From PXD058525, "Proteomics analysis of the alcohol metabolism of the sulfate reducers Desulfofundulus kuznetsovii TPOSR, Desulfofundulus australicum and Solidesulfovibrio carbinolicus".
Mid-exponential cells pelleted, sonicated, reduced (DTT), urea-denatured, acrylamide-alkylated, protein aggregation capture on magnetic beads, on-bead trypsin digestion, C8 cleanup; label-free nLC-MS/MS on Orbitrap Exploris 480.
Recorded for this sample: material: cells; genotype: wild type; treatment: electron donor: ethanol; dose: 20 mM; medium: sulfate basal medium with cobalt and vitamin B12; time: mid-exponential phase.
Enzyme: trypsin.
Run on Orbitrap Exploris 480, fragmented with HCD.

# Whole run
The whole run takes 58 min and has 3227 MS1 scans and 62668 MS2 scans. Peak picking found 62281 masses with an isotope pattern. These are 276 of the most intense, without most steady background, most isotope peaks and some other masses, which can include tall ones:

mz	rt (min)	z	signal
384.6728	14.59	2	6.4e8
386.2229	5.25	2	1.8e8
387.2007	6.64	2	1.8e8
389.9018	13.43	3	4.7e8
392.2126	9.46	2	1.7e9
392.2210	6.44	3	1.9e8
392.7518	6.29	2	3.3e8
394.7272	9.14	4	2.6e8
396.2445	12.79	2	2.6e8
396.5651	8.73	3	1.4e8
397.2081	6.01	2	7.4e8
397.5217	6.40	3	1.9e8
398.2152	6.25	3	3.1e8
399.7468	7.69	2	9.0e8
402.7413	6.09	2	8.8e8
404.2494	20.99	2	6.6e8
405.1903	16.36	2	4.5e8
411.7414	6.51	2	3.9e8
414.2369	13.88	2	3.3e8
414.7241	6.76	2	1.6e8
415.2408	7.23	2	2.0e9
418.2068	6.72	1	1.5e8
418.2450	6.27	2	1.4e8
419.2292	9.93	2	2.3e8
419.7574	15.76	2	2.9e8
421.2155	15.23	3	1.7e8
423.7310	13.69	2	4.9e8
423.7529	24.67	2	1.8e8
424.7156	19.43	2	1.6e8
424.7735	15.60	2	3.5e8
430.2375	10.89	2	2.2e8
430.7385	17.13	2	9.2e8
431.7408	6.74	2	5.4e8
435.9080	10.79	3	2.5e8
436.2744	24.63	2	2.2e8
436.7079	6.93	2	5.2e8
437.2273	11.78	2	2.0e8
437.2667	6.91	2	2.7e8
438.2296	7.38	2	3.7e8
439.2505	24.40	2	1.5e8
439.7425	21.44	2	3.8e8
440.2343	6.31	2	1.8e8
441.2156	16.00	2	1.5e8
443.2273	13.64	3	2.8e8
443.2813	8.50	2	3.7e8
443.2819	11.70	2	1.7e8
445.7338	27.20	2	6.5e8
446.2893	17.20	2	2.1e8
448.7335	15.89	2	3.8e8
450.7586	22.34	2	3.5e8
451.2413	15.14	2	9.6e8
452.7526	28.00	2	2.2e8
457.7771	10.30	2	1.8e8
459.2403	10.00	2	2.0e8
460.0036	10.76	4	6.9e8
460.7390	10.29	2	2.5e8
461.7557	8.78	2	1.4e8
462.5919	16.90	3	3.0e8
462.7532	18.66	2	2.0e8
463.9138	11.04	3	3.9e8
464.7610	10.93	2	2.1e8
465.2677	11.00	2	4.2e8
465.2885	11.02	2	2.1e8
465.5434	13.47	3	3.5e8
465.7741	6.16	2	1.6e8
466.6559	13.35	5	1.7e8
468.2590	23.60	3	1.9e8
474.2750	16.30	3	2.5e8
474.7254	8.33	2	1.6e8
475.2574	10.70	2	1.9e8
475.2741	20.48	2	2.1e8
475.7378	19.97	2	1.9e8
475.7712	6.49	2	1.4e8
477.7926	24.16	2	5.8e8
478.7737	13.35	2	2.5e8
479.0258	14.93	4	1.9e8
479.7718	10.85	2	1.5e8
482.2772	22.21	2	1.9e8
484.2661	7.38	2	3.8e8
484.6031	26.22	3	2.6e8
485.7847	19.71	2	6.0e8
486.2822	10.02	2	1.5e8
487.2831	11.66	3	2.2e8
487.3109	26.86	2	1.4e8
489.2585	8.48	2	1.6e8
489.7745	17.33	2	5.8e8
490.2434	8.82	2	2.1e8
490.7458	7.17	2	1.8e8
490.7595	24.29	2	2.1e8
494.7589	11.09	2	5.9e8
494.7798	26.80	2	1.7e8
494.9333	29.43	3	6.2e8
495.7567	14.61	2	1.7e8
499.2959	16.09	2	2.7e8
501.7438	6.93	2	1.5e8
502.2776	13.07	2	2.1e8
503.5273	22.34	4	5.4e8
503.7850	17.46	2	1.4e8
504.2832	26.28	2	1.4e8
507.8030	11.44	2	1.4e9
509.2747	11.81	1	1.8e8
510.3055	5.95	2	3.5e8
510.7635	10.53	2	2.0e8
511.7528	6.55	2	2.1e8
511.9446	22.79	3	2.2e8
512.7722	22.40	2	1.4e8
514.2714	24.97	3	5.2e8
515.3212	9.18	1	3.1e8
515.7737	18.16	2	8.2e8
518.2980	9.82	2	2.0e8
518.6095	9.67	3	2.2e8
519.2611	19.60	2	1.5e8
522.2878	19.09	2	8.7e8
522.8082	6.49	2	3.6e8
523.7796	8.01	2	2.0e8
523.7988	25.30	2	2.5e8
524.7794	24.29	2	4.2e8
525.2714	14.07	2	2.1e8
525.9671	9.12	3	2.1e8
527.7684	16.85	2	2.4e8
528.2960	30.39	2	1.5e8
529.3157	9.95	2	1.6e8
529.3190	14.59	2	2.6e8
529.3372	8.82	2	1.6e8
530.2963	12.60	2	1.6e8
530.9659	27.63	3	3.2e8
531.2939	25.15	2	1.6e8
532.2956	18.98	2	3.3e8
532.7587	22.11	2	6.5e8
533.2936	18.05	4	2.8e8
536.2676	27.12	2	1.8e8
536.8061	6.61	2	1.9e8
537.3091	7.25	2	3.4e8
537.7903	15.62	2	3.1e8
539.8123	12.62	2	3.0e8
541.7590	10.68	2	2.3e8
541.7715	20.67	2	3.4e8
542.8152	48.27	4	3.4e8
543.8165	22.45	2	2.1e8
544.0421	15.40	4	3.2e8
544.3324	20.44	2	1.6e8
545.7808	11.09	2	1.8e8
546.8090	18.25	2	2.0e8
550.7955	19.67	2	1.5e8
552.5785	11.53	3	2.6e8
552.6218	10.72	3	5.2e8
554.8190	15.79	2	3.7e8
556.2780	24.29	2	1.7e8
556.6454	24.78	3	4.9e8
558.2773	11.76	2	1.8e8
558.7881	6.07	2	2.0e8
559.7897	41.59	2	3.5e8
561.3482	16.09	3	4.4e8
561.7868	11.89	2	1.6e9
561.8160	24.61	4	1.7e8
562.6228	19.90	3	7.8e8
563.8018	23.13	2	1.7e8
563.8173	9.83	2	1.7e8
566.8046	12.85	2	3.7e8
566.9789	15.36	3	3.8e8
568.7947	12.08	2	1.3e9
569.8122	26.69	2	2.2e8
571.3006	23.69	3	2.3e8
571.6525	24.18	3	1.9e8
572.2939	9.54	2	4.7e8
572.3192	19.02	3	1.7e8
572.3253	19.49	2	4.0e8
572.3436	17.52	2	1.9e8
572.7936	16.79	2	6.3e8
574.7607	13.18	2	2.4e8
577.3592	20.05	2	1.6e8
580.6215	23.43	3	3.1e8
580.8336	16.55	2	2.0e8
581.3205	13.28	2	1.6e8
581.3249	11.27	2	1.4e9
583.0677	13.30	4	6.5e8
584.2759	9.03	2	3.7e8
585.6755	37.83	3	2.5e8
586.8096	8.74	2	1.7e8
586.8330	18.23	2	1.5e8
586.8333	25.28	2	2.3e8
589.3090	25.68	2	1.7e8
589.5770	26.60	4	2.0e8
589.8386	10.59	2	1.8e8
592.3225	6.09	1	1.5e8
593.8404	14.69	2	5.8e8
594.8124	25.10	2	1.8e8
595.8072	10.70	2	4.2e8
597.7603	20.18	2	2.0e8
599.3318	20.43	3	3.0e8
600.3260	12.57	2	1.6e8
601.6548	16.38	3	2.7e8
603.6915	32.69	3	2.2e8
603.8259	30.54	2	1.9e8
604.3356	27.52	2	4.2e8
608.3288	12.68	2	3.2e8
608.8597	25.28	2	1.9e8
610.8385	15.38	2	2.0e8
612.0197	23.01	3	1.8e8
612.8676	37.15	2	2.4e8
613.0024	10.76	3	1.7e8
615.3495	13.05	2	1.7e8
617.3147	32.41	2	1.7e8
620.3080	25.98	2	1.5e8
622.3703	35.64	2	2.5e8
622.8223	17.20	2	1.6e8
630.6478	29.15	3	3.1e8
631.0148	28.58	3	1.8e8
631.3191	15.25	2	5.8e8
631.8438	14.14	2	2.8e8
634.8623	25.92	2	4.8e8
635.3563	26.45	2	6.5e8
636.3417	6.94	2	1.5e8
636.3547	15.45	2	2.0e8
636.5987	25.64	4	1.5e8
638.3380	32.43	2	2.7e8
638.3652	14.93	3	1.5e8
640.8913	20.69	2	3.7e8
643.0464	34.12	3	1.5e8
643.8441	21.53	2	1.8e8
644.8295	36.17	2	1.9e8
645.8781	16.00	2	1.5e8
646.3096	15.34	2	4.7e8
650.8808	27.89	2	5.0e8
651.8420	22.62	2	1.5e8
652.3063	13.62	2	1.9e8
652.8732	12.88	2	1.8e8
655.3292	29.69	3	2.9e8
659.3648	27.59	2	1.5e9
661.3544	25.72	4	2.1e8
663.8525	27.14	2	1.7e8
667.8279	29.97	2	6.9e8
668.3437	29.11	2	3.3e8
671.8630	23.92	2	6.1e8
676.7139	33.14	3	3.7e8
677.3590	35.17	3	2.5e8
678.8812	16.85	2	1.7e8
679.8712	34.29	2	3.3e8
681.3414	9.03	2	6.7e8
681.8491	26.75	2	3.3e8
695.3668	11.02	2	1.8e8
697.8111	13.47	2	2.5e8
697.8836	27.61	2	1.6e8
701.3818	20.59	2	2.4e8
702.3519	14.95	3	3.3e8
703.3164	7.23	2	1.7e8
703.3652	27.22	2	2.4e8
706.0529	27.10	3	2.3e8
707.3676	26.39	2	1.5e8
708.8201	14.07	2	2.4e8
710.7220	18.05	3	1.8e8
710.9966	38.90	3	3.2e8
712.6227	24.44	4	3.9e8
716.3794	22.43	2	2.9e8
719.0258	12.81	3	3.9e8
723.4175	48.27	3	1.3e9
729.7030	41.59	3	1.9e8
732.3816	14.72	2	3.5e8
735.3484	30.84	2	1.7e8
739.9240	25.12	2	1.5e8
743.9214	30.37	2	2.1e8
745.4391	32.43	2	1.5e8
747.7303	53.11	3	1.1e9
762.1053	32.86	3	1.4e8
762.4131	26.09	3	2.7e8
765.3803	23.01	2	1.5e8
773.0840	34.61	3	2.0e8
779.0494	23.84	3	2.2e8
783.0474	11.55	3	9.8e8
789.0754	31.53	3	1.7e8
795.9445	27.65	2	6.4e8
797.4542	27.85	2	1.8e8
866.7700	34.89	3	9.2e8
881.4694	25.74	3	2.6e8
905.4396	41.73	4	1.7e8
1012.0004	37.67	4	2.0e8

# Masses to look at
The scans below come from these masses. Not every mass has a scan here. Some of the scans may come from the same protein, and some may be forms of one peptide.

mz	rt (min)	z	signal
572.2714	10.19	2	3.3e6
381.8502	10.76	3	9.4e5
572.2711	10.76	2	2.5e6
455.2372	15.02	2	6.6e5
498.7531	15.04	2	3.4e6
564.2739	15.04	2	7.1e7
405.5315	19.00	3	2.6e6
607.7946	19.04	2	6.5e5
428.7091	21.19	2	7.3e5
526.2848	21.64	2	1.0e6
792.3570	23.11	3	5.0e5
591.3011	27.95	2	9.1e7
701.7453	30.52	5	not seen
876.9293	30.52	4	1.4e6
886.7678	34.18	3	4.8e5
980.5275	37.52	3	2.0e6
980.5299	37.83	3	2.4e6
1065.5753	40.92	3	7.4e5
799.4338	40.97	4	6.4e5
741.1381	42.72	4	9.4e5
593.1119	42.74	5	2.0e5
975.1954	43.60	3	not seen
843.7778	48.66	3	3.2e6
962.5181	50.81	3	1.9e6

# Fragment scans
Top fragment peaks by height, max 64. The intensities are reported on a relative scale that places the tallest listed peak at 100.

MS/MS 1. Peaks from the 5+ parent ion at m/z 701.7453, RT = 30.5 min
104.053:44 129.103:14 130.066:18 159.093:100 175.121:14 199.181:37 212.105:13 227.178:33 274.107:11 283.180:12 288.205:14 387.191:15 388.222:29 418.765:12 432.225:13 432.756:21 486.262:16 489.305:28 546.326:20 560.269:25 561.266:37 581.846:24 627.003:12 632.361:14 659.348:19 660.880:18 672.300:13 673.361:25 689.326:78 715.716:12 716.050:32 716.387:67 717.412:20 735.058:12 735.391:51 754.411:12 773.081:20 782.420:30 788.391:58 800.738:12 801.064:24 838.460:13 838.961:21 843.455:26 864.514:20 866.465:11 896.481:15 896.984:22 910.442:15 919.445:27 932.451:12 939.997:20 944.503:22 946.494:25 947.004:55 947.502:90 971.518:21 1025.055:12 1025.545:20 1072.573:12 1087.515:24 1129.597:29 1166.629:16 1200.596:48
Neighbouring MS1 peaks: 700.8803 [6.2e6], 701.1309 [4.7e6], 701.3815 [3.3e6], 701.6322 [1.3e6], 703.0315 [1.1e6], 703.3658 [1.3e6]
Annotated peaks:
  175.12 y1
  432.23 y3
  561.27 y4
  689.33 y5
  788.39 y6
  919.45 y7
  227.18 b2
  1200.60 b22²⁺
  800.74 b22³⁺
  672.30 y5-NH3
  1087.52 y8-H2O
  1129.60 b10-NH3
  199.18 a2
  104.05 imm. M
  159.09 imm. W
Ranking: {"ILFYTGVSHKIGEVHDGQATMDWMVQEQER": "90%"}
Further peaks fit a co-eluting peptide: AGHKPLFLLGGATGLIGDPSGK, 3+, precursor 702.73. Ions: y4 388.22, y6 560.27, y7 673.36, b8 864.51, y12 1072.57

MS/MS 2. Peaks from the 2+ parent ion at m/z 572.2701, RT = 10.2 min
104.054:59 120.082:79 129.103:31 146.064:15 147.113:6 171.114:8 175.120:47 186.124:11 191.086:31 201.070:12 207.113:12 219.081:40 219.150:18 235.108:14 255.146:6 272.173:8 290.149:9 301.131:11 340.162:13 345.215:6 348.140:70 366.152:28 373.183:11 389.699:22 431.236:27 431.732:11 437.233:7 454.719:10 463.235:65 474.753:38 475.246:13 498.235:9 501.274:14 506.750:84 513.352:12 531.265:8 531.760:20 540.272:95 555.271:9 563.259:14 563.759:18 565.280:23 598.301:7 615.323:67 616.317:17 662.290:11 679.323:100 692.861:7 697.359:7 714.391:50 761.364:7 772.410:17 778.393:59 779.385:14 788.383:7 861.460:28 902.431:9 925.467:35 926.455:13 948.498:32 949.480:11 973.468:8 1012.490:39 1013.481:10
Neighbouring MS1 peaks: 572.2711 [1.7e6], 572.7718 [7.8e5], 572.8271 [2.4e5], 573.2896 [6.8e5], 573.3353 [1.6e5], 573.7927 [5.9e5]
Annotated peaks:
  175.12 y1
  290.15 y2
  565.28 y4
  679.32 y5
  340.16 y5²⁺
  778.39 y6
  389.70 y6²⁺
  925.47 y7
  463.24 y7²⁺
  1012.49 y8
  506.75 y8²⁺
  219.08 b2
  366.15 b3
  373.18 y3-CH4SO
  615.32 y5-CH4SO
  662.29 y5-NH3
  714.39 y6-CH4SO
  761.36 y6-NH3
  861.46 y7-CH4SO
  431.24 y7-CH4SO²⁺
  454.72 y7-NH3²⁺
  948.50 y8-CH4SO
  474.75 y8-CH4SO²⁺
  498.24 y8-NH3²⁺
  201.07 b2-H2O
  348.14 b3-H2O
  191.09 a2
  540.27 parent-CH4SO²⁺
  563.26 parent-H2O²⁺
  563.76 parent-NH3²⁺
  207.11 internal-SF-CO
  235.11 internal-SF
  104.05 imm. M
  120.08 imm. F
Ranking: {"MSFVNKM[+15.9949]DR": "99%"}

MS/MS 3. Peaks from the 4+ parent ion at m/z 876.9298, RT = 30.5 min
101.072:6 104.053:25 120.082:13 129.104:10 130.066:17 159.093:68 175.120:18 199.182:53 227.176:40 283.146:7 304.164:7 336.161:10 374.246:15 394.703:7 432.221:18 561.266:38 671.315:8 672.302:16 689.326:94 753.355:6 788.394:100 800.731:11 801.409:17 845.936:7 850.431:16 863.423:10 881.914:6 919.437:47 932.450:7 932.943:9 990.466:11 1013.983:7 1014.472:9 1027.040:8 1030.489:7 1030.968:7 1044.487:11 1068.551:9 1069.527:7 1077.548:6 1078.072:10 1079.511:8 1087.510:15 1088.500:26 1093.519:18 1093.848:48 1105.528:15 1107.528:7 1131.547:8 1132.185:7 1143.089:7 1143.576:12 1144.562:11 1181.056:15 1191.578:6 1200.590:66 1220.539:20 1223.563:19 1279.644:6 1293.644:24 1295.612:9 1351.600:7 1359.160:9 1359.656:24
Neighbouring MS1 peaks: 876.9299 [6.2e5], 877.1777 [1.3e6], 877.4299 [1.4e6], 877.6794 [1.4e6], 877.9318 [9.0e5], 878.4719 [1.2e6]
The same neutral mass as scan 1, at another charge and at about the same time. The peaks in common include scan 1's b22²⁺, b22³⁺, y1, y3, y4, y5, y6 and y7.
Annotated peaks:
  175.12 y1
  304.16 y2
  432.22 y3
  561.27 y4
  689.33 y5
  788.39 y6
  394.70 y6²⁺
  919.44 y7
  1105.53 y8
  1220.54 y9
  1351.60 y10
  1044.49 y27³⁺
  1093.52 y28³⁺
  227.18 b2
  374.25 b3
  1027.04 b19²⁺
  1077.55 b20²⁺
  1143.09 b21²⁺
  1200.59 b22²⁺
  800.73 b22³⁺
  1293.64 b23²⁺
  1359.16 b24²⁺
  671.32 y5-H2O
  672.30 y5-NH3
  336.16 y5-H2O²⁺
  1087.51 y8-H2O
  1088.50 y8-NH3
  1068.55 b20-H2O²⁺
  1191.58 b22-H2O²⁺
  199.18 a2
  101.07 imm. Q
  104.05 imm. M
  120.08 imm. F
  159.09 imm. W
  1093.85 y28³⁺+i
  1359.66 b24²⁺+i
Ranking: {"ILFYTGVSHKIGEVHDGQATMDWMVQEQER": "90%"}

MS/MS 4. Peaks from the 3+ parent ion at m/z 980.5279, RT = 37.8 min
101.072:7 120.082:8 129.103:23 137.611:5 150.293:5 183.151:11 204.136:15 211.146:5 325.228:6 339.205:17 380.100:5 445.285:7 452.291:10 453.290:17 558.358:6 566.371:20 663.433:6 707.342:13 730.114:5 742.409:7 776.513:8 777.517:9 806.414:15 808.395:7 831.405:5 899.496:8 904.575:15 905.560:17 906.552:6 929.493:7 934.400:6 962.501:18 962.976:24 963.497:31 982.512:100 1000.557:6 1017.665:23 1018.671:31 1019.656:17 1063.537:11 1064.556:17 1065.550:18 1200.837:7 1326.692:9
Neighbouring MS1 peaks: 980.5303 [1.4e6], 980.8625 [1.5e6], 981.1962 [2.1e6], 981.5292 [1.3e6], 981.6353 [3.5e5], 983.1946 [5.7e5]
Annotated peaks:
  204.14 y2
  445.29 y4
  707.34 y6
  806.41 y7
  962.50 y9
  1063.54 y10
  566.37 b6
  663.43 b7
  776.51 b8
  904.58 b9
  1017.67 b10
  129.10 y1-H2O
  325.23 internal-KPV
  339.21 internal-PLQ
  452.29 internal-PLQL
  101.07 imm. Q
  120.08 imm. F
Ranking: {"LGAKPVPLQLPIGSEDNFTGVVDM[+15.9949]IQGK": "90%"}

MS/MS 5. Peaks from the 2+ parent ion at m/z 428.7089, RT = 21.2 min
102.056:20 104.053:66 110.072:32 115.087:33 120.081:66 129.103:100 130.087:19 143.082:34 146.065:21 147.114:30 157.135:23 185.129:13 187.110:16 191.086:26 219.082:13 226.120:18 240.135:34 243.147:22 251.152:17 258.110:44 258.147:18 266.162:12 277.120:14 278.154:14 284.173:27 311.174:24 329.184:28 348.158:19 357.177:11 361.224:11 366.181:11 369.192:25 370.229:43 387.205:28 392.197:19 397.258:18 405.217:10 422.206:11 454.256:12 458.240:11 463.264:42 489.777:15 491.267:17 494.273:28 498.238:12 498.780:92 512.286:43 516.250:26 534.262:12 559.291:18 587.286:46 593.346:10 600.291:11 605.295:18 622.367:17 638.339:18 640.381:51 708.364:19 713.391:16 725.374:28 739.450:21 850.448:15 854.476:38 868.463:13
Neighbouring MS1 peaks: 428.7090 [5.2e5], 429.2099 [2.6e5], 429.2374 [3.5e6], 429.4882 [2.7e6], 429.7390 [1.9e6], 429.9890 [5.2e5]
Relative to scan 2, the neutral mass is about 287.12 Da lighter. Shared peaks include that scan's b2. Shifted by that mass: that scan's y4 to 278.15 (y2 here), y5 to 392.20 (y3 here), y6 to 491.27 (y4 here), y7 to 638.34 (y5 here), y8 to 725.37 (y6 here).
Annotated peaks:
  278.15 y2
  392.20 y3
  491.27 y4
  638.34 y5
  725.37 y6
  219.08 b2
  191.09 a2
  104.05 imm. M
  120.08 imm. F
Ranking: {"MSFVNKM": "80%", "something else": "20%"}

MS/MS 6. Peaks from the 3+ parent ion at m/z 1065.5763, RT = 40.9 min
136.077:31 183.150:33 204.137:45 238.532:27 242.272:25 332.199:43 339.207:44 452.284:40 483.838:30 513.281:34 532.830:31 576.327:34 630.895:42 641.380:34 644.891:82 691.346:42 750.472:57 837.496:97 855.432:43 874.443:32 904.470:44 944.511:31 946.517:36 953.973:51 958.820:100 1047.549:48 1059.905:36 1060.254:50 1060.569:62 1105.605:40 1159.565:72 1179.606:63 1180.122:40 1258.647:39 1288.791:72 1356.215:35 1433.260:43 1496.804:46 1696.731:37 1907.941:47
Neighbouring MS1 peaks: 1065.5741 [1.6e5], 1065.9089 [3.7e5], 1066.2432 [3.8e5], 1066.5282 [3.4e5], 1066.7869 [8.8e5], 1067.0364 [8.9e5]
Annotated peaks:
  204.14 y2
  332.20 y3
  576.33 y5
  691.35 y6
  946.52 y9
  1047.55 y10
  953.97 y18²⁺
  1179.61 y22²⁺
  513.28 b5
  641.38 b6
  837.50 b8
  1288.79 b12
  644.89 b12²⁺
  1059.91 parent-NH3³⁺
  339.21 internal-PLQ
Ranking: {"DRLGAKPVPLQLPIGSEDNFTGVVDMIQGK": "90%"}

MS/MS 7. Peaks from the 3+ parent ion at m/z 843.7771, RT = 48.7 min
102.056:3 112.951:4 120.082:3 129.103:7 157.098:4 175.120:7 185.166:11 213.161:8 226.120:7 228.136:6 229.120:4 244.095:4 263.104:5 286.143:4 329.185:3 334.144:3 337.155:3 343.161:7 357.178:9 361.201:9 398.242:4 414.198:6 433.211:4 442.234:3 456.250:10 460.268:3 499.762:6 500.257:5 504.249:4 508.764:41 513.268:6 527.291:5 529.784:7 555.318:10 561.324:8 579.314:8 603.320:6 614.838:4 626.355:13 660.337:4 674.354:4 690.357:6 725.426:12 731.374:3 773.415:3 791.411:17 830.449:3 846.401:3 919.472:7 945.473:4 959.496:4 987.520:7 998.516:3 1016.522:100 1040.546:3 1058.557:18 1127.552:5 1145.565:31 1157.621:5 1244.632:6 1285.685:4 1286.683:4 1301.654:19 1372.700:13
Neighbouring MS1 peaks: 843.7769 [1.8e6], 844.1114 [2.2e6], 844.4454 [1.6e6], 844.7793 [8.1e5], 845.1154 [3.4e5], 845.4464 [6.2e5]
Annotated peaks:
  175.12 y1
  361.20 y2
  460.27 y3
  561.32 y4
  690.36 y5
  791.41 y6
  919.47 y7
  1016.52 y8
  508.76 y8²⁺
  1145.57 y9
  1244.63 y10
  1301.65 y11
  1372.70 y12
  213.16 b2
  456.25 b5
  555.32 b6
  626.36 b7
  725.43 b8
  987.52 b10
  1058.56 b11
  1157.62 b12
  1285.69 b14
  998.52 y8-H2O
  499.76 y8-H2O²⁺
  500.26 y8-NH3²⁺
  1127.55 y9-H2O
  1040.55 b11-H2O
  185.17 a2
  129.10 internal-GV-CO
  157.10 internal-GV
  226.12 internal-PQ
  228.14 internal-GAV
  229.12 internal-LD
  244.10 internal-DGA
  263.10 internal-FD
  286.14 internal-LDG
  334.14 internal-FDA
  343.16 internal-DGAV
  357.18 internal-LDGA
  433.21 internal-AVFD
  102.06 imm. E
  120.08 imm. F
  1286.68 b14+i
Ranking: {"VLDGAVAVFDAVAGVEPQTETVWR": "99%"}

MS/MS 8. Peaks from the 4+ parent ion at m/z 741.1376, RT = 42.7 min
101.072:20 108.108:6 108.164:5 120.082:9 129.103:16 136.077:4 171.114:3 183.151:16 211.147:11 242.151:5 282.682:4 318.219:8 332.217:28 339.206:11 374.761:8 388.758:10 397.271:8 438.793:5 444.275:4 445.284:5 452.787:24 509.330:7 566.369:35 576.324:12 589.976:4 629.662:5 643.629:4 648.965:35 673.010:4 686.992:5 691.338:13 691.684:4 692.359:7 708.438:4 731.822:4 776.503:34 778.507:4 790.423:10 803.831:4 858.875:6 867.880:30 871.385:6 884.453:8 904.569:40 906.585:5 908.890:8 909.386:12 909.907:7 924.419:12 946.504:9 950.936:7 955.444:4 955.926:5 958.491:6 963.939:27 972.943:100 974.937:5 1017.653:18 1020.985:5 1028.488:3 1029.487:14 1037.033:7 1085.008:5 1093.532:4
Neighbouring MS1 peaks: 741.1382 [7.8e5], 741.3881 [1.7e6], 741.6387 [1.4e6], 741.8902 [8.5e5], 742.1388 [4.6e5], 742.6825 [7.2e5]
Compared with scan 4, this peptide measures about 21.96 Da heavier. Shared peaks include that scan's b6, b8, b9, b10 and y4.
Annotated peaks:
  445.28 y4
  576.32 y5
  691.34 y6
  790.42 y7
  946.50 y9
  867.88 y16²⁺
  924.42 y17²⁺
  972.94 y18²⁺
  1029.49 y19²⁺
  1093.53 y20²⁺
  171.11 b2
  242.15 b3
  566.37 b6
  332.22 b7²⁺
  776.50 b8
  388.76 b8²⁺
  904.57 b9
  452.79 b9²⁺
  1017.65 b10
  509.33 b10²⁺
  884.45 b17²⁺
  1037.03 b20²⁺
  129.10 y1-H2O
  858.88 y16-H2O²⁺
  963.94 y18-H2O²⁺
  1020.99 y19-NH3²⁺
  1085.01 y20-NH3²⁺
  444.28 b9-NH3²⁺
  183.15 internal-PL-CO
  211.15 internal-PL
  339.21 internal-PLQ
  101.07 imm. Q
  120.08 imm. F
Ranking: {"LGAKPVPLQLPIGSEDNFTGVVDMIQGK, carrying a calcium ion in place of two protons (+37.947 Da) at an undetermined site": "90%"}

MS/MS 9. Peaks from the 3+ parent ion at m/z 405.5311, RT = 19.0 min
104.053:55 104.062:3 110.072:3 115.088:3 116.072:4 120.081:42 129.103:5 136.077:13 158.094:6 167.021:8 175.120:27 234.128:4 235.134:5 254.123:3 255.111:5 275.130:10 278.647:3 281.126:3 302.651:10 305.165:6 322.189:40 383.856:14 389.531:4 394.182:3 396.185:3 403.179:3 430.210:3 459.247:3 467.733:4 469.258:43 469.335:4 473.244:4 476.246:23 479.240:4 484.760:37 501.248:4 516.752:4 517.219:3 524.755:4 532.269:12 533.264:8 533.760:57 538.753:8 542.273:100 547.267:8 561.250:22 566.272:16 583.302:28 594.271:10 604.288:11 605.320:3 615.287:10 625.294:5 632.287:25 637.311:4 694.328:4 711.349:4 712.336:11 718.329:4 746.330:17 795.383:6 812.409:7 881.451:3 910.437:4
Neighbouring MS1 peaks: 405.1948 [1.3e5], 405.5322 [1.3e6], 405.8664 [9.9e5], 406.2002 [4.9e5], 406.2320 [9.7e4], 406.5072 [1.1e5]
Annotated peaks:
  175.12 y1
  322.19 y2
  469.26 y3
  235.13 y3²⁺
  583.30 y4
  812.41 y7
  484.76 y8²⁺
  542.27 y9²⁺
  403.18 b3
  561.25 b5
  281.13 b5²⁺
  632.29 b6
  746.33 b7
  158.09 y1-NH3
  305.17 y2-NH3
  566.27 y4-NH3
  637.31 y5-NH3
  694.33 y6-NH3
  795.38 y7-NH3
  476.25 y8-NH3²⁺
  533.26 y9-H2O²⁺
  533.76 y9-NH3²⁺
  604.29 a6
  718.33 a7
  430.21 internal-DRTG
  104.05 imm. M
  120.08 imm. F
Ranking: {"MDRTGANFFR": "99%"}

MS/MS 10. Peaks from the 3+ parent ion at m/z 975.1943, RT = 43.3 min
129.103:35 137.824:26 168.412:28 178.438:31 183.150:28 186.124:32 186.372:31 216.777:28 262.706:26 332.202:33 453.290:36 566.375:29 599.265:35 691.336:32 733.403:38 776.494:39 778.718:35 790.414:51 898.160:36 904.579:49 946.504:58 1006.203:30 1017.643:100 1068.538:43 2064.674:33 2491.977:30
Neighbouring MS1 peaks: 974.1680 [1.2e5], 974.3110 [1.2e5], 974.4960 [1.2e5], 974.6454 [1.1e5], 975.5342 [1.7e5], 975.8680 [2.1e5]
Relative to scan 4, this peptide measures about 16.00 Da lighter. Shared peaks include that scan's b6, b9 and b10. Moved by the same mass: scan 4's y6 to 691.34, y7 to 790.41, y9 to 946.50.
Annotated peaks:
  691.34 y6
  790.41 y7
  946.50 y9
  566.38 b6
  776.49 b8
  904.58 b9
  1017.64 b10
  129.10 y1-H2O
  186.12 y2-H2O
  599.27 internal-PIGSED
Ranking: {"LGAKPVPLQLPIGSEDNFTGVVDMIQGK": "90%"}

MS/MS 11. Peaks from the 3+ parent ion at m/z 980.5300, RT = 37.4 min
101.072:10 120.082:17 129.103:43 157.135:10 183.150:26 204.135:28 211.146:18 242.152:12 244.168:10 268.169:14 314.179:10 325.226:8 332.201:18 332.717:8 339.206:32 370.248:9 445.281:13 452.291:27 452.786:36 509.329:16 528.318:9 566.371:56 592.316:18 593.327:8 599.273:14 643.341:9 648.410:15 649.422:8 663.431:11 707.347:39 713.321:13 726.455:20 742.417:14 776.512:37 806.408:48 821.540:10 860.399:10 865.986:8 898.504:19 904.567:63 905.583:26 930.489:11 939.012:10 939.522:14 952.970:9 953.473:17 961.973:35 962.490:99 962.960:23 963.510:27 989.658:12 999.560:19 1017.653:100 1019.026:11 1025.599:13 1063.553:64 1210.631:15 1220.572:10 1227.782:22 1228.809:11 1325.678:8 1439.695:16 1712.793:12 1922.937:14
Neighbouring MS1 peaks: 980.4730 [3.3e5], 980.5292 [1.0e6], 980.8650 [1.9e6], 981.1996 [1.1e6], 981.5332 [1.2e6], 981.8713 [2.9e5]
The same precursor as scan 4 and at about the same time. The peaks in common include scan 4's b9, b10, y2, y4, y6, y7, y9 and y10.
Annotated peaks:
  204.14 y2
  332.20 y3
  445.28 y4
  592.32 y5
  707.35 y6
  806.41 y7
  962.49 y9
  1063.55 y10
  1210.63 y11
  1439.70 y13
  1712.79 y16
  1922.94 y18
  961.97 y18²⁺
  242.15 b3
  370.25 b4
  566.37 b6
  663.43 b7
  776.51 b8
  904.57 b9
  452.79 b9²⁺
  1017.65 b10
  509.33 b10²⁺
  1227.78 b12
  939.01 b18²⁺
  129.10 y1-H2O
  528.32 y5-CH4SO
  643.34 y6-CH4SO
  742.42 y7-CH4SO
  898.50 y9-CH4SO
  999.56 y10-CH4SO
  952.97 y18-H2O²⁺
  953.47 y18-NH3²⁺
  930.49 b18-NH3²⁺
  989.66 a10
  183.15 internal-PL-CO
  211.15 internal-PL
  268.17 internal-PIG
  325.23 internal-KPV
  339.21 internal-PLQ
  452.29 internal-PLQL
  599.27 internal-PIGSED
  648.41 internal-PVPLQL
  101.07 imm. Q
  120.08 imm. F
  939.52 b18²⁺+i
Ranking: {"LGAKPVPLQLPIGSEDNFTGVVDM[+15.9949]IQGK": "99%"}

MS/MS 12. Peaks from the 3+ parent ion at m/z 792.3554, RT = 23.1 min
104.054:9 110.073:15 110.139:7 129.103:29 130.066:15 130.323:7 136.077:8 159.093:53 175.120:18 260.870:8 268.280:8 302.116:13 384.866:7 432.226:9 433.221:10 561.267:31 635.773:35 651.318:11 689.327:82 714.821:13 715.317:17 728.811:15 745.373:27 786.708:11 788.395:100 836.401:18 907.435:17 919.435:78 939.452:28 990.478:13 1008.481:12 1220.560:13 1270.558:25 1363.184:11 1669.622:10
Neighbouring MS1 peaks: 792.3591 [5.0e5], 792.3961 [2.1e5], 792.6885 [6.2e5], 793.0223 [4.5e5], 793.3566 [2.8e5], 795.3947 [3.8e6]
Against scan 3, the neutral mass is about 1129.65 Da lighter. Recurring here: scan 3's y1, y3, y4, y5, y6, y7 and y9. Shifted by that mass, divided by the ion's charge: that scan's b22²⁺ to 635.77 (b12²⁺ here), b23²⁺ to 728.81 (b13²⁺ here).
Annotated peaks:
  175.12 y1
  432.23 y3
  561.27 y4
  689.33 y5
  788.40 y6
  919.44 y7
  1220.56 y9
  651.32 b6
  836.40 b8
  907.44 b9
  1008.48 b10
  1270.56 b12
  635.77 b12²⁺
  728.81 b13²⁺
  990.48 b10-H2O
  302.12 internal-DW
  104.05 imm. M
  110.07 imm. H
  159.09 imm. W
Ranking: {"IGEVHDGQATM[+15.9949]DWMVQEQER": "99%"}

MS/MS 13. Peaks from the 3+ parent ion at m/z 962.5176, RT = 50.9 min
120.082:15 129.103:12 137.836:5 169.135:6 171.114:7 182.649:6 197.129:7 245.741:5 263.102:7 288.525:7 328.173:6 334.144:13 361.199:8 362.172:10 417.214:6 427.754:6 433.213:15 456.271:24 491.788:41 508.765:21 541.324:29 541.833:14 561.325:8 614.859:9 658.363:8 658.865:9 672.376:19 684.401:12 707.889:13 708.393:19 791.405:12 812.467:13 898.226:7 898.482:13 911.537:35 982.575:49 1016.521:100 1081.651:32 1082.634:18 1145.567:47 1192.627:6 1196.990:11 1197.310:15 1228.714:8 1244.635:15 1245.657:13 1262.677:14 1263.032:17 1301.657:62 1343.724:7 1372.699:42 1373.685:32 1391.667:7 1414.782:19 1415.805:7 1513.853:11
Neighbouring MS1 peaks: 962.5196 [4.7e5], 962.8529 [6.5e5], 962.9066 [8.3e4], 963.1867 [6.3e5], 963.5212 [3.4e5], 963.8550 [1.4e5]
Relative to scan 7, this peptide measures about 356.22 Da heavier. Recurring here: that scan's y4, y6, y8, y8²⁺, y9, y10, y11 and y12. Moved by the same mass: that scan's b5 to 812.47 (b8 here), b6 to 911.54 (b9 here), b7 to 982.58 (b10 here), b8 to 1081.65 (b11 here), b10 to 1343.72 (b13 here).
Annotated peaks:
  361.20 y2
  561.33 y4
  791.41 y6
  1016.52 y8
  508.77 y8²⁺
  1145.57 y9
  1244.64 y10
  1301.66 y11
  1372.70 y12
  684.40 b6
  812.47 b8
  911.54 b9
  456.27 b9²⁺
  982.58 b10
  491.79 b10²⁺
  1081.65 b11
  541.32 b11²⁺
  1228.71 b12
  614.86 b12²⁺
  1343.72 b13
  672.38 b13²⁺
  1414.78 b14
  707.89 b14²⁺
  1513.85 b15
  171.11 internal-AV
  263.10 internal-FD
  334.14 internal-FDA
  362.17 internal-VFD
  433.21 internal-AVFD
  120.08 imm. F
  708.39 b14²⁺+i
Ranking: {"SLRVLDGAVAVFDAVAGVEPQTETVWR": "99%"}

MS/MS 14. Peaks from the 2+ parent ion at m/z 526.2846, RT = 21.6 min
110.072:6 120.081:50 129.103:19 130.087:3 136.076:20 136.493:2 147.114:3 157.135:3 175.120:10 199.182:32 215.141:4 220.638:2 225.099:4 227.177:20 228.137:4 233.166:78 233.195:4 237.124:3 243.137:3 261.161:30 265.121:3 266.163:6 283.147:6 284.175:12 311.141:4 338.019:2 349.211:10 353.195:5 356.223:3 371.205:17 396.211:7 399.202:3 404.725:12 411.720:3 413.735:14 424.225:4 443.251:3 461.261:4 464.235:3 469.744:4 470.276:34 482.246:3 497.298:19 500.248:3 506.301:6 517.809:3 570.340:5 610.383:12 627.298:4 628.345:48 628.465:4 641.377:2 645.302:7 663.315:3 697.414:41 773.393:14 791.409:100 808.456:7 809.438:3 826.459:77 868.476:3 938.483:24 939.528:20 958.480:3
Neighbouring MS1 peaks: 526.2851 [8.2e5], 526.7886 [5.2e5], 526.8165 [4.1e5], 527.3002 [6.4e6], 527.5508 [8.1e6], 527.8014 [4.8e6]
Annotated peaks:
  147.11 y1
  284.18 y2
  371.21 y3
  470.28 y4
  628.35 y6
  791.41 y7
  396.21 y7²⁺
  938.48 y8
  469.74 y8²⁺
  261.16 b2
  424.23 b3
  129.10 y1-H2O
  130.09 y1-NH3
  266.16 y2-H2O
  353.20 y3-H2O
  773.39 y7-H2O
  233.17 a2
  225.10 internal-SH
  237.12 internal-YT-CO
  265.12 internal-YT
  283.15 internal-FY-CO
  311.14 internal-FY
  110.07 imm. H
  120.08 imm. F
  136.08 imm. Y
Ranking: {"LFYTGVSHK": "99%"}

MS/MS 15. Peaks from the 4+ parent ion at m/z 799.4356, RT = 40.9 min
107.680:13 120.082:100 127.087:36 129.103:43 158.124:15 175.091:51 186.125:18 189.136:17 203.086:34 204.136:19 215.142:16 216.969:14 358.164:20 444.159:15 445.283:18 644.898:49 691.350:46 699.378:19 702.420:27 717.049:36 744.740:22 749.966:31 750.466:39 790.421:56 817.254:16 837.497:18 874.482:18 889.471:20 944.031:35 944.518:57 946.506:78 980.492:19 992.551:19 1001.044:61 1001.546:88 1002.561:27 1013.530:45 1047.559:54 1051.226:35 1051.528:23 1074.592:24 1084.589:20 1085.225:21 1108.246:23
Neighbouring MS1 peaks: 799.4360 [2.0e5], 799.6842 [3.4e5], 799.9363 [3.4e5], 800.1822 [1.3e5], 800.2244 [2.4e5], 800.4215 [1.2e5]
The same neutral mass as scan 6, in a different charge state and at about the same time. Shared peaks include that scan's b8, b12²⁺, y2, y6, y9 and y10.
Annotated peaks:
  204.14 y2
  445.28 y4
  691.35 y6
  790.42 y7
  889.47 y8
  946.51 y9
  1047.56 y10
  837.50 b8
  644.90 b12²⁺
  749.97 b14²⁺
  944.03 b18²⁺
  1001.04 b19²⁺
  1074.59 b20²⁺
  129.10 y1-H2O
  186.13 y2-H2O
  992.55 b19-NH3²⁺
  120.08 imm. F
  750.47 b14²⁺+i
  1001.55 b19²⁺+i
Ranking: {"DRLGAKPVPLQLPIGSEDNFTGVVDMIQGK": "90%"}

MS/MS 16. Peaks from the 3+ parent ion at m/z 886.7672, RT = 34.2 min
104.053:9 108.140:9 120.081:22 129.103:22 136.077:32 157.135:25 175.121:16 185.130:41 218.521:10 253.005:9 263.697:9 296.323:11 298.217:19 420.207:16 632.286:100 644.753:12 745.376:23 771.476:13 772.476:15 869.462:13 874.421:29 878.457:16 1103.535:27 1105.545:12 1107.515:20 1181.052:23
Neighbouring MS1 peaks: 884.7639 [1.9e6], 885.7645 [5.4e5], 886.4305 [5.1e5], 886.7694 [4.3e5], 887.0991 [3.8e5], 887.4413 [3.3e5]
Annotated peaks:
  175.12 y1
  420.21 y3
  632.29 y5
  745.38 y6
  874.42 y7
  1103.54 y9
  185.13 b2
  298.22 b3
  157.14 a2
  104.05 imm. M
  120.08 imm. F
  136.08 imm. Y
Ranking: {"ALIFDDATMGKEYVTQEIPDNMR with an M+1 precursor": "90%"}

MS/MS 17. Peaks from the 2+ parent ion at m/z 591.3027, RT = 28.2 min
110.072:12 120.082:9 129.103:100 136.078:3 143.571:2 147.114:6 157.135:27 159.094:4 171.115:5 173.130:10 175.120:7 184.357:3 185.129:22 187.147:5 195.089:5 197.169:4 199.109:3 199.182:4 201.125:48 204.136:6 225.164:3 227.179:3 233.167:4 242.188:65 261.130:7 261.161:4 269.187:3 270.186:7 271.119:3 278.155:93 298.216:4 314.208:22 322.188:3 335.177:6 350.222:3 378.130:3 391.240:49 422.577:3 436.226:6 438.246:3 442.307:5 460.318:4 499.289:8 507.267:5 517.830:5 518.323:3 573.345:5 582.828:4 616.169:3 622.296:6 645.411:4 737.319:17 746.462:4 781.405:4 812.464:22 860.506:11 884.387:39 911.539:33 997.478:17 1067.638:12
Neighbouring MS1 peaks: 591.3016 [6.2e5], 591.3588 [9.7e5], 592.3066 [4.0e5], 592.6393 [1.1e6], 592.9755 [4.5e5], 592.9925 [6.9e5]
Annotated peaks:
  147.11 y1
  204.14 y2
  335.18 y3
  436.23 y4
  507.27 y5
  622.30 y6
  737.32 y7
  884.39 y8
  997.48 y9
  185.13 b2
  298.22 b3
  129.10 y1-H2O
  157.14 a2
  378.13 internal-FDD
  120.08 imm. F
Ranking: {"ALIFDDATMGK": "99%"}

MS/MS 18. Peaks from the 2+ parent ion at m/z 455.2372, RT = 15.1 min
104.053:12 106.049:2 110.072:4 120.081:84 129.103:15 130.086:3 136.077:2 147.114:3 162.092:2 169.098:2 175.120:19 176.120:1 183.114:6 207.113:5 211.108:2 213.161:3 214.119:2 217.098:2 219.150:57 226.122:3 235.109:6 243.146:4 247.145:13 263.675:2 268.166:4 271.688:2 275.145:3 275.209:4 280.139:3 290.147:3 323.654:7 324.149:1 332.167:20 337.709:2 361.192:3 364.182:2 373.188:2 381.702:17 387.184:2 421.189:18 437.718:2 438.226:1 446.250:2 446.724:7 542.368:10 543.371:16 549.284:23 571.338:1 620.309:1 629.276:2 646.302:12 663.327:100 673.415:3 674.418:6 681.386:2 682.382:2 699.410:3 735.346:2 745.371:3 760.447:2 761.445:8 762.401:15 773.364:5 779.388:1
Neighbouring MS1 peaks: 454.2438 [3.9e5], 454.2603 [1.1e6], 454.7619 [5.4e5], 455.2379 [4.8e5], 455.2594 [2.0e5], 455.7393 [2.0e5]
Annotated peaks:
  175.12 y1
  290.15 y2
  421.19 y3
  549.28 y4
  275.15 y4²⁺
  663.33 y5
  332.17 y5²⁺
  762.40 y6
  381.70 y6²⁺
  247.15 b2
  361.19 b3
  735.35 b6
  646.30 y5-NH3
  323.65 y5-NH3²⁺
  745.37 y6-NH3
  373.19 y6-NH3²⁺
  219.15 a2
  446.72 parent-NH3²⁺
  214.12 internal-VN
  243.15 internal-NK
  104.05 imm. M
  120.08 imm. F
Ranking: {"FVNKMDR": "99%"}

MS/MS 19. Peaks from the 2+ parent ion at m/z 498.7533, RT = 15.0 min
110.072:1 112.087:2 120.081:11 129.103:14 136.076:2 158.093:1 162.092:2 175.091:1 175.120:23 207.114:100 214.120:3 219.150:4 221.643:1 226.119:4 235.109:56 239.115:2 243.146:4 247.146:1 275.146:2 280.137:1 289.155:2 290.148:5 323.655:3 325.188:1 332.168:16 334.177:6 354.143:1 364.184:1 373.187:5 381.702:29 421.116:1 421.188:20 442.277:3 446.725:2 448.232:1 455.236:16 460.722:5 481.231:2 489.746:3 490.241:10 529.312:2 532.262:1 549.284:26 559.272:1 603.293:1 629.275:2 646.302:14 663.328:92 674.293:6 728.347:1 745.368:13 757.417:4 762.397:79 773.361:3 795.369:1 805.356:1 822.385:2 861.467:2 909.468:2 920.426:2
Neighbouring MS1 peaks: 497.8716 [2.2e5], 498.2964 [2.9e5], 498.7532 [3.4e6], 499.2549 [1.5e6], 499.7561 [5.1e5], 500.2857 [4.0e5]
Against scan 18, this peptide measures about 87.03 Da heavier. The two peak together, so the shorter may have broken off the longer in the ion source. The peaks in common include scan 18's y2, y3, y4, y4²⁺, y5, y5²⁺, y6 and y6²⁺. Moved by the same mass: that scan's b2 to 334.18 (b3 here), b6 to 822.39 (b7 here).
Annotated peaks:
  175.12 y1
  290.15 y2
  421.19 y3
  549.28 y4
  275.15 y4²⁺
  663.33 y5
  332.17 y5²⁺
  762.40 y6
  381.70 y6²⁺
  909.47 y7
  455.24 y7²⁺
  235.11 b2
  334.18 b3
  822.39 b7
  158.09 y1-NH3
  532.26 y4-NH3
  646.30 y5-NH3
  323.66 y5-NH3²⁺
  745.37 y6-NH3
  373.19 y6-NH3²⁺
  446.73 y7-NH3²⁺
  805.36 b7-NH3
  207.11 a2
  489.75 parent-H2O²⁺
  490.24 parent-NH3²⁺
  214.12 internal-VN
  219.15 internal-FV-CO
  243.15 internal-NK
  247.15 internal-FV
  112.09 imm. R-NH3
  120.08 imm. F
Ranking: {"SFVNKMDR": "99%"}

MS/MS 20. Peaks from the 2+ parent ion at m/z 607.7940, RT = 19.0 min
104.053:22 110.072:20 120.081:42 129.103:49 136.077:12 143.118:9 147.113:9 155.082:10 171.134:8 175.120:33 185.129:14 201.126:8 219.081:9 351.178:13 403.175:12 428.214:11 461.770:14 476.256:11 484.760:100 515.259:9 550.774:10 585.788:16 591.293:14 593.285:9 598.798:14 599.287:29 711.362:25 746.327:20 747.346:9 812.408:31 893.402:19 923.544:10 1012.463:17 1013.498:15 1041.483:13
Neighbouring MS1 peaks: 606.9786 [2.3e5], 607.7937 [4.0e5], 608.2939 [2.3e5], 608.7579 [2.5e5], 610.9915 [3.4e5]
Same neutral mass as scan 9, at another charge and at about the same time. The peaks in common include that scan's b3, b7, y1, y7 and y8²⁺.
Annotated peaks:
  175.12 y1
  711.36 y6
  812.41 y7
  484.76 y8²⁺
  403.18 b3
  746.33 b7
  893.40 b8
  219.08 a2
  599.29 parent-NH3²⁺
  104.05 imm. M
  120.08 imm. F
Ranking: {"MDRTGANFFR": "99%"}

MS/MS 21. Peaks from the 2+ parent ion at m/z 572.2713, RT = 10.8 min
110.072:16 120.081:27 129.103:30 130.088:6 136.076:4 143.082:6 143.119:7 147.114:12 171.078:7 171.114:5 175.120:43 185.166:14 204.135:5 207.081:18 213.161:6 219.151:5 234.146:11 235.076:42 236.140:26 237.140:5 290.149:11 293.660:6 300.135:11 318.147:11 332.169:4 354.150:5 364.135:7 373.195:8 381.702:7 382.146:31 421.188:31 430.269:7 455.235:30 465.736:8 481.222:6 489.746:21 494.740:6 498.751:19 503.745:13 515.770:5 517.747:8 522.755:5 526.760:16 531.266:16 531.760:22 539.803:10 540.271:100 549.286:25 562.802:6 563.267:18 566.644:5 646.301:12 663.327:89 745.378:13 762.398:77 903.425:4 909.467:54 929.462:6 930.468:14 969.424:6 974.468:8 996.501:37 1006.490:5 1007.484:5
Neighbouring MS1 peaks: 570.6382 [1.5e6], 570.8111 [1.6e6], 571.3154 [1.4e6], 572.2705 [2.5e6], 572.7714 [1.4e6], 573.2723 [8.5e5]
Against scan 19, this peptide measures about 147.04 Da heavier. Recurring here: that scan's y3, y4, y5, y5²⁺, y6, y6²⁺, y7 and y7²⁺. Shifted by that mass: scan 19's b2 to 382.15 (b3 here), b7 to 969.42 (b8 here).
Annotated peaks:
  175.12 y1
  290.15 y2
  421.19 y3
  549.29 y4
  663.33 y5
  332.17 y5²⁺
  762.40 y6
  381.70 y6²⁺
  909.47 y7
  455.24 y7²⁺
  996.50 y8
  498.75 y8²⁺
  235.08 b2
  382.15 b3
  969.42 b8
  646.30 y5-NH3
  745.38 y6-NH3
  489.75 y8-H2O²⁺
  171.08 b2-CH4SO
  318.15 b3-CH4SO
  364.14 b3-H2O
  207.08 a2
  354.15 a3
  540.27 parent-CH4SO²⁺
  563.27 parent-H2O²⁺
  120.08 imm. F
Ranking: {"M[+15.9949]SFVNKMDR": "99%"}

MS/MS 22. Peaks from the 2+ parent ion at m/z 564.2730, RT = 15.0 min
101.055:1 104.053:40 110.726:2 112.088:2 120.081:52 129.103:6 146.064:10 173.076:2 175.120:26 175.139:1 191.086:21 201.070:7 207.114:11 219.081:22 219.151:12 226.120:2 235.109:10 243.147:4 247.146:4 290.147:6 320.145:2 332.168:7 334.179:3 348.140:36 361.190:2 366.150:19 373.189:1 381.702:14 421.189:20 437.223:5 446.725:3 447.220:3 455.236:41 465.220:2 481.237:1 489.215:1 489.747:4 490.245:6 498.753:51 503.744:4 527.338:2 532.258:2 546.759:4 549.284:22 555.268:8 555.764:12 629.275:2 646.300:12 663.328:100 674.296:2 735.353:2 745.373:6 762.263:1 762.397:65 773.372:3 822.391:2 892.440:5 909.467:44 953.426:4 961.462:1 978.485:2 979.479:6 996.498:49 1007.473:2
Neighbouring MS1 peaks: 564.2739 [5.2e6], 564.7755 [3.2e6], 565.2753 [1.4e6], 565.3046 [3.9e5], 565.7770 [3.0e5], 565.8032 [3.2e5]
Relative to scan 2, the neutral mass is about 15.99 Da lighter. Recurring here: that scan's b2, b3, y1 and y2. Shifted by that mass, divided by the ion's charge: scan 2's y4 to 549.28, y5 to 663.33, y5²⁺ to 332.17, y6 to 762.40, y6²⁺ to 381.70.
Annotated peaks:
  175.12 y1
  290.15 y2
  421.19 y3
  549.28 y4
  663.33 y5
  332.17 y5²⁺
  762.40 y6
  381.70 y6²⁺
  909.47 y7
  455.24 y7²⁺
  996.50 y8
  498.75 y8²⁺
  219.08 b2
  366.15 b3
  465.22 b4
  953.43 b8
  532.26 y4-NH3
  646.30 y5-NH3
  745.37 y6-NH3
  373.19 y6-NH3²⁺
  892.44 y7-NH3
  446.73 y7-NH3²⁺
  978.49 y8-H2O
  979.48 y8-NH3
  489.75 y8-H2O²⁺
  490.25 y8-NH3²⁺
  201.07 b2-H2O
  348.14 b3-H2O
  191.09 a2
  437.22 a4
  555.27 parent-H2O²⁺
  555.76 parent-NH3²⁺
  207.11 internal-SF-CO
  219.15 internal-FV-CO
  235.11 internal-SF
  243.15 internal-NK
  247.15 internal-FV
  334.18 internal-SFV
  361.19 internal-FVN
  489.22 internal-NKMD
  104.05 imm. M
  112.09 imm. R-NH3
  120.08 imm. F
Ranking: {"MSFVNKMDR": "99%"}

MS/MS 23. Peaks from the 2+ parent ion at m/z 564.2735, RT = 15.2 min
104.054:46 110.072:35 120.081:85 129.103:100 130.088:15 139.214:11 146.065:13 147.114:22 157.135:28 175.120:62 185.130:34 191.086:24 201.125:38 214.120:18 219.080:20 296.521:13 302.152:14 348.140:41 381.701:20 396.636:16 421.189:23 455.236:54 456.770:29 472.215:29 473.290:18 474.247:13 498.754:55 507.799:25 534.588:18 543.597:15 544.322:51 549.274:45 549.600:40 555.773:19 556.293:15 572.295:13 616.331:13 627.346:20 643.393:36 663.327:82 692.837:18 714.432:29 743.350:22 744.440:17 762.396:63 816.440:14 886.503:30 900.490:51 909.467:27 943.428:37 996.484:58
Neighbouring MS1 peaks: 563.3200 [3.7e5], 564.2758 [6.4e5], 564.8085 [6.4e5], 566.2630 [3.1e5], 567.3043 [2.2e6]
The same precursor as scan 22 and at about the same time. Shared peaks include scan 22's y4, y5, y6, y6²⁺, y7, y7²⁺, y8 and y8²⁺.
Annotated peaks:
  175.12 y1
  421.19 y3
  549.27 y4
  663.33 y5
  762.40 y6
  381.70 y6²⁺
  909.47 y7
  455.24 y7²⁺
  996.48 y8
  498.75 y8²⁺
  219.08 b2
  348.14 b3-H2O
  191.09 a2
  214.12 internal-VN
  104.05 imm. M
  120.08 imm. F
Ranking: {"MSFVNKMDR": "99%"}

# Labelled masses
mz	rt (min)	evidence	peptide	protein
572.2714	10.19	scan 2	MSFVNKM[+15.9949]DR	fusA
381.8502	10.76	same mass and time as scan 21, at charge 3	M[+15.9949]SFVNKMDR	fusA
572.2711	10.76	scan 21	M[+15.9949]SFVNKMDR	fusA
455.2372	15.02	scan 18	FVNKMDR	fusA
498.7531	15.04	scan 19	SFVNKMDR	fusA
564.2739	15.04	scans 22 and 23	MSFVNKMDR	fusA
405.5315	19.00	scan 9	MDRTGANFFR	fusA
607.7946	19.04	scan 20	MDRTGANFFR	fusA
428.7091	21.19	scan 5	MSFVNKM (uncertain)	fusA, if the peptide is right
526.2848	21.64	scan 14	LFYTGVSHK	fusA
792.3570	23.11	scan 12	IGEVHDGQATM[+15.9949]DWMVQEQER	fusA
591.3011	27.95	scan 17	ALIFDDATMGK	fusA
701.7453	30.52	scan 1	ILFYTGVSHKIGEVHDGQATMDWMVQEQER	fusA
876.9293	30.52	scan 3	ILFYTGVSHKIGEVHDGQATMDWMVQEQER	fusA
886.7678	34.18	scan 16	ALIFDDATMGKEYVTQEIPDNMR with an M+1 precursor	fusA
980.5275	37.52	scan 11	LGAKPVPLQLPIGSEDNFTGVVDM[+15.9949]IQGK	fusA
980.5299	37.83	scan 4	LGAKPVPLQLPIGSEDNFTGVVDM[+15.9949]IQGK	fusA
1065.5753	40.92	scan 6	DRLGAKPVPLQLPIGSEDNFTGVVDMIQGK	fusA
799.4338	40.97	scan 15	DRLGAKPVPLQLPIGSEDNFTGVVDMIQGK	fusA
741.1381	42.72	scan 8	LGAKPVPLQLPIGSEDNFTGVVDMIQGK plus a calcium ion in place of two protons (+37.947 Da), site not determined	fusA
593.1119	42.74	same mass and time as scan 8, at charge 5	LGAKPVPLQLPIGSEDNFTGVVDMIQGK + a calcium ion in place of two protons (+37.947 Da) (site open)	fusA
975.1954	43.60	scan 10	LGAKPVPLQLPIGSEDNFTGVVDMIQGK	fusA
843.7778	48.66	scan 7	VLDGAVAVFDAVAGVEPQTETVWR	fusA
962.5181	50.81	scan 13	SLRVLDGAVAVFDAVAGVEPQTETVWR	fusA

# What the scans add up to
- Scans 1, 2, 3, 4, 6, 7, 8, 9, 10, 11, 12, 13, 14, 15, 16, 17, 18, 19, 20, 21, 22 and 23: 13 peptides of Elongation factor G (fusA, A0A4P6HNU5, Solidesulfovibrio carbinolicus). These scans cover residues 30-59, 95-121, 131-146 and 153-205 of its 690 residues. Scan 5 may belong here too.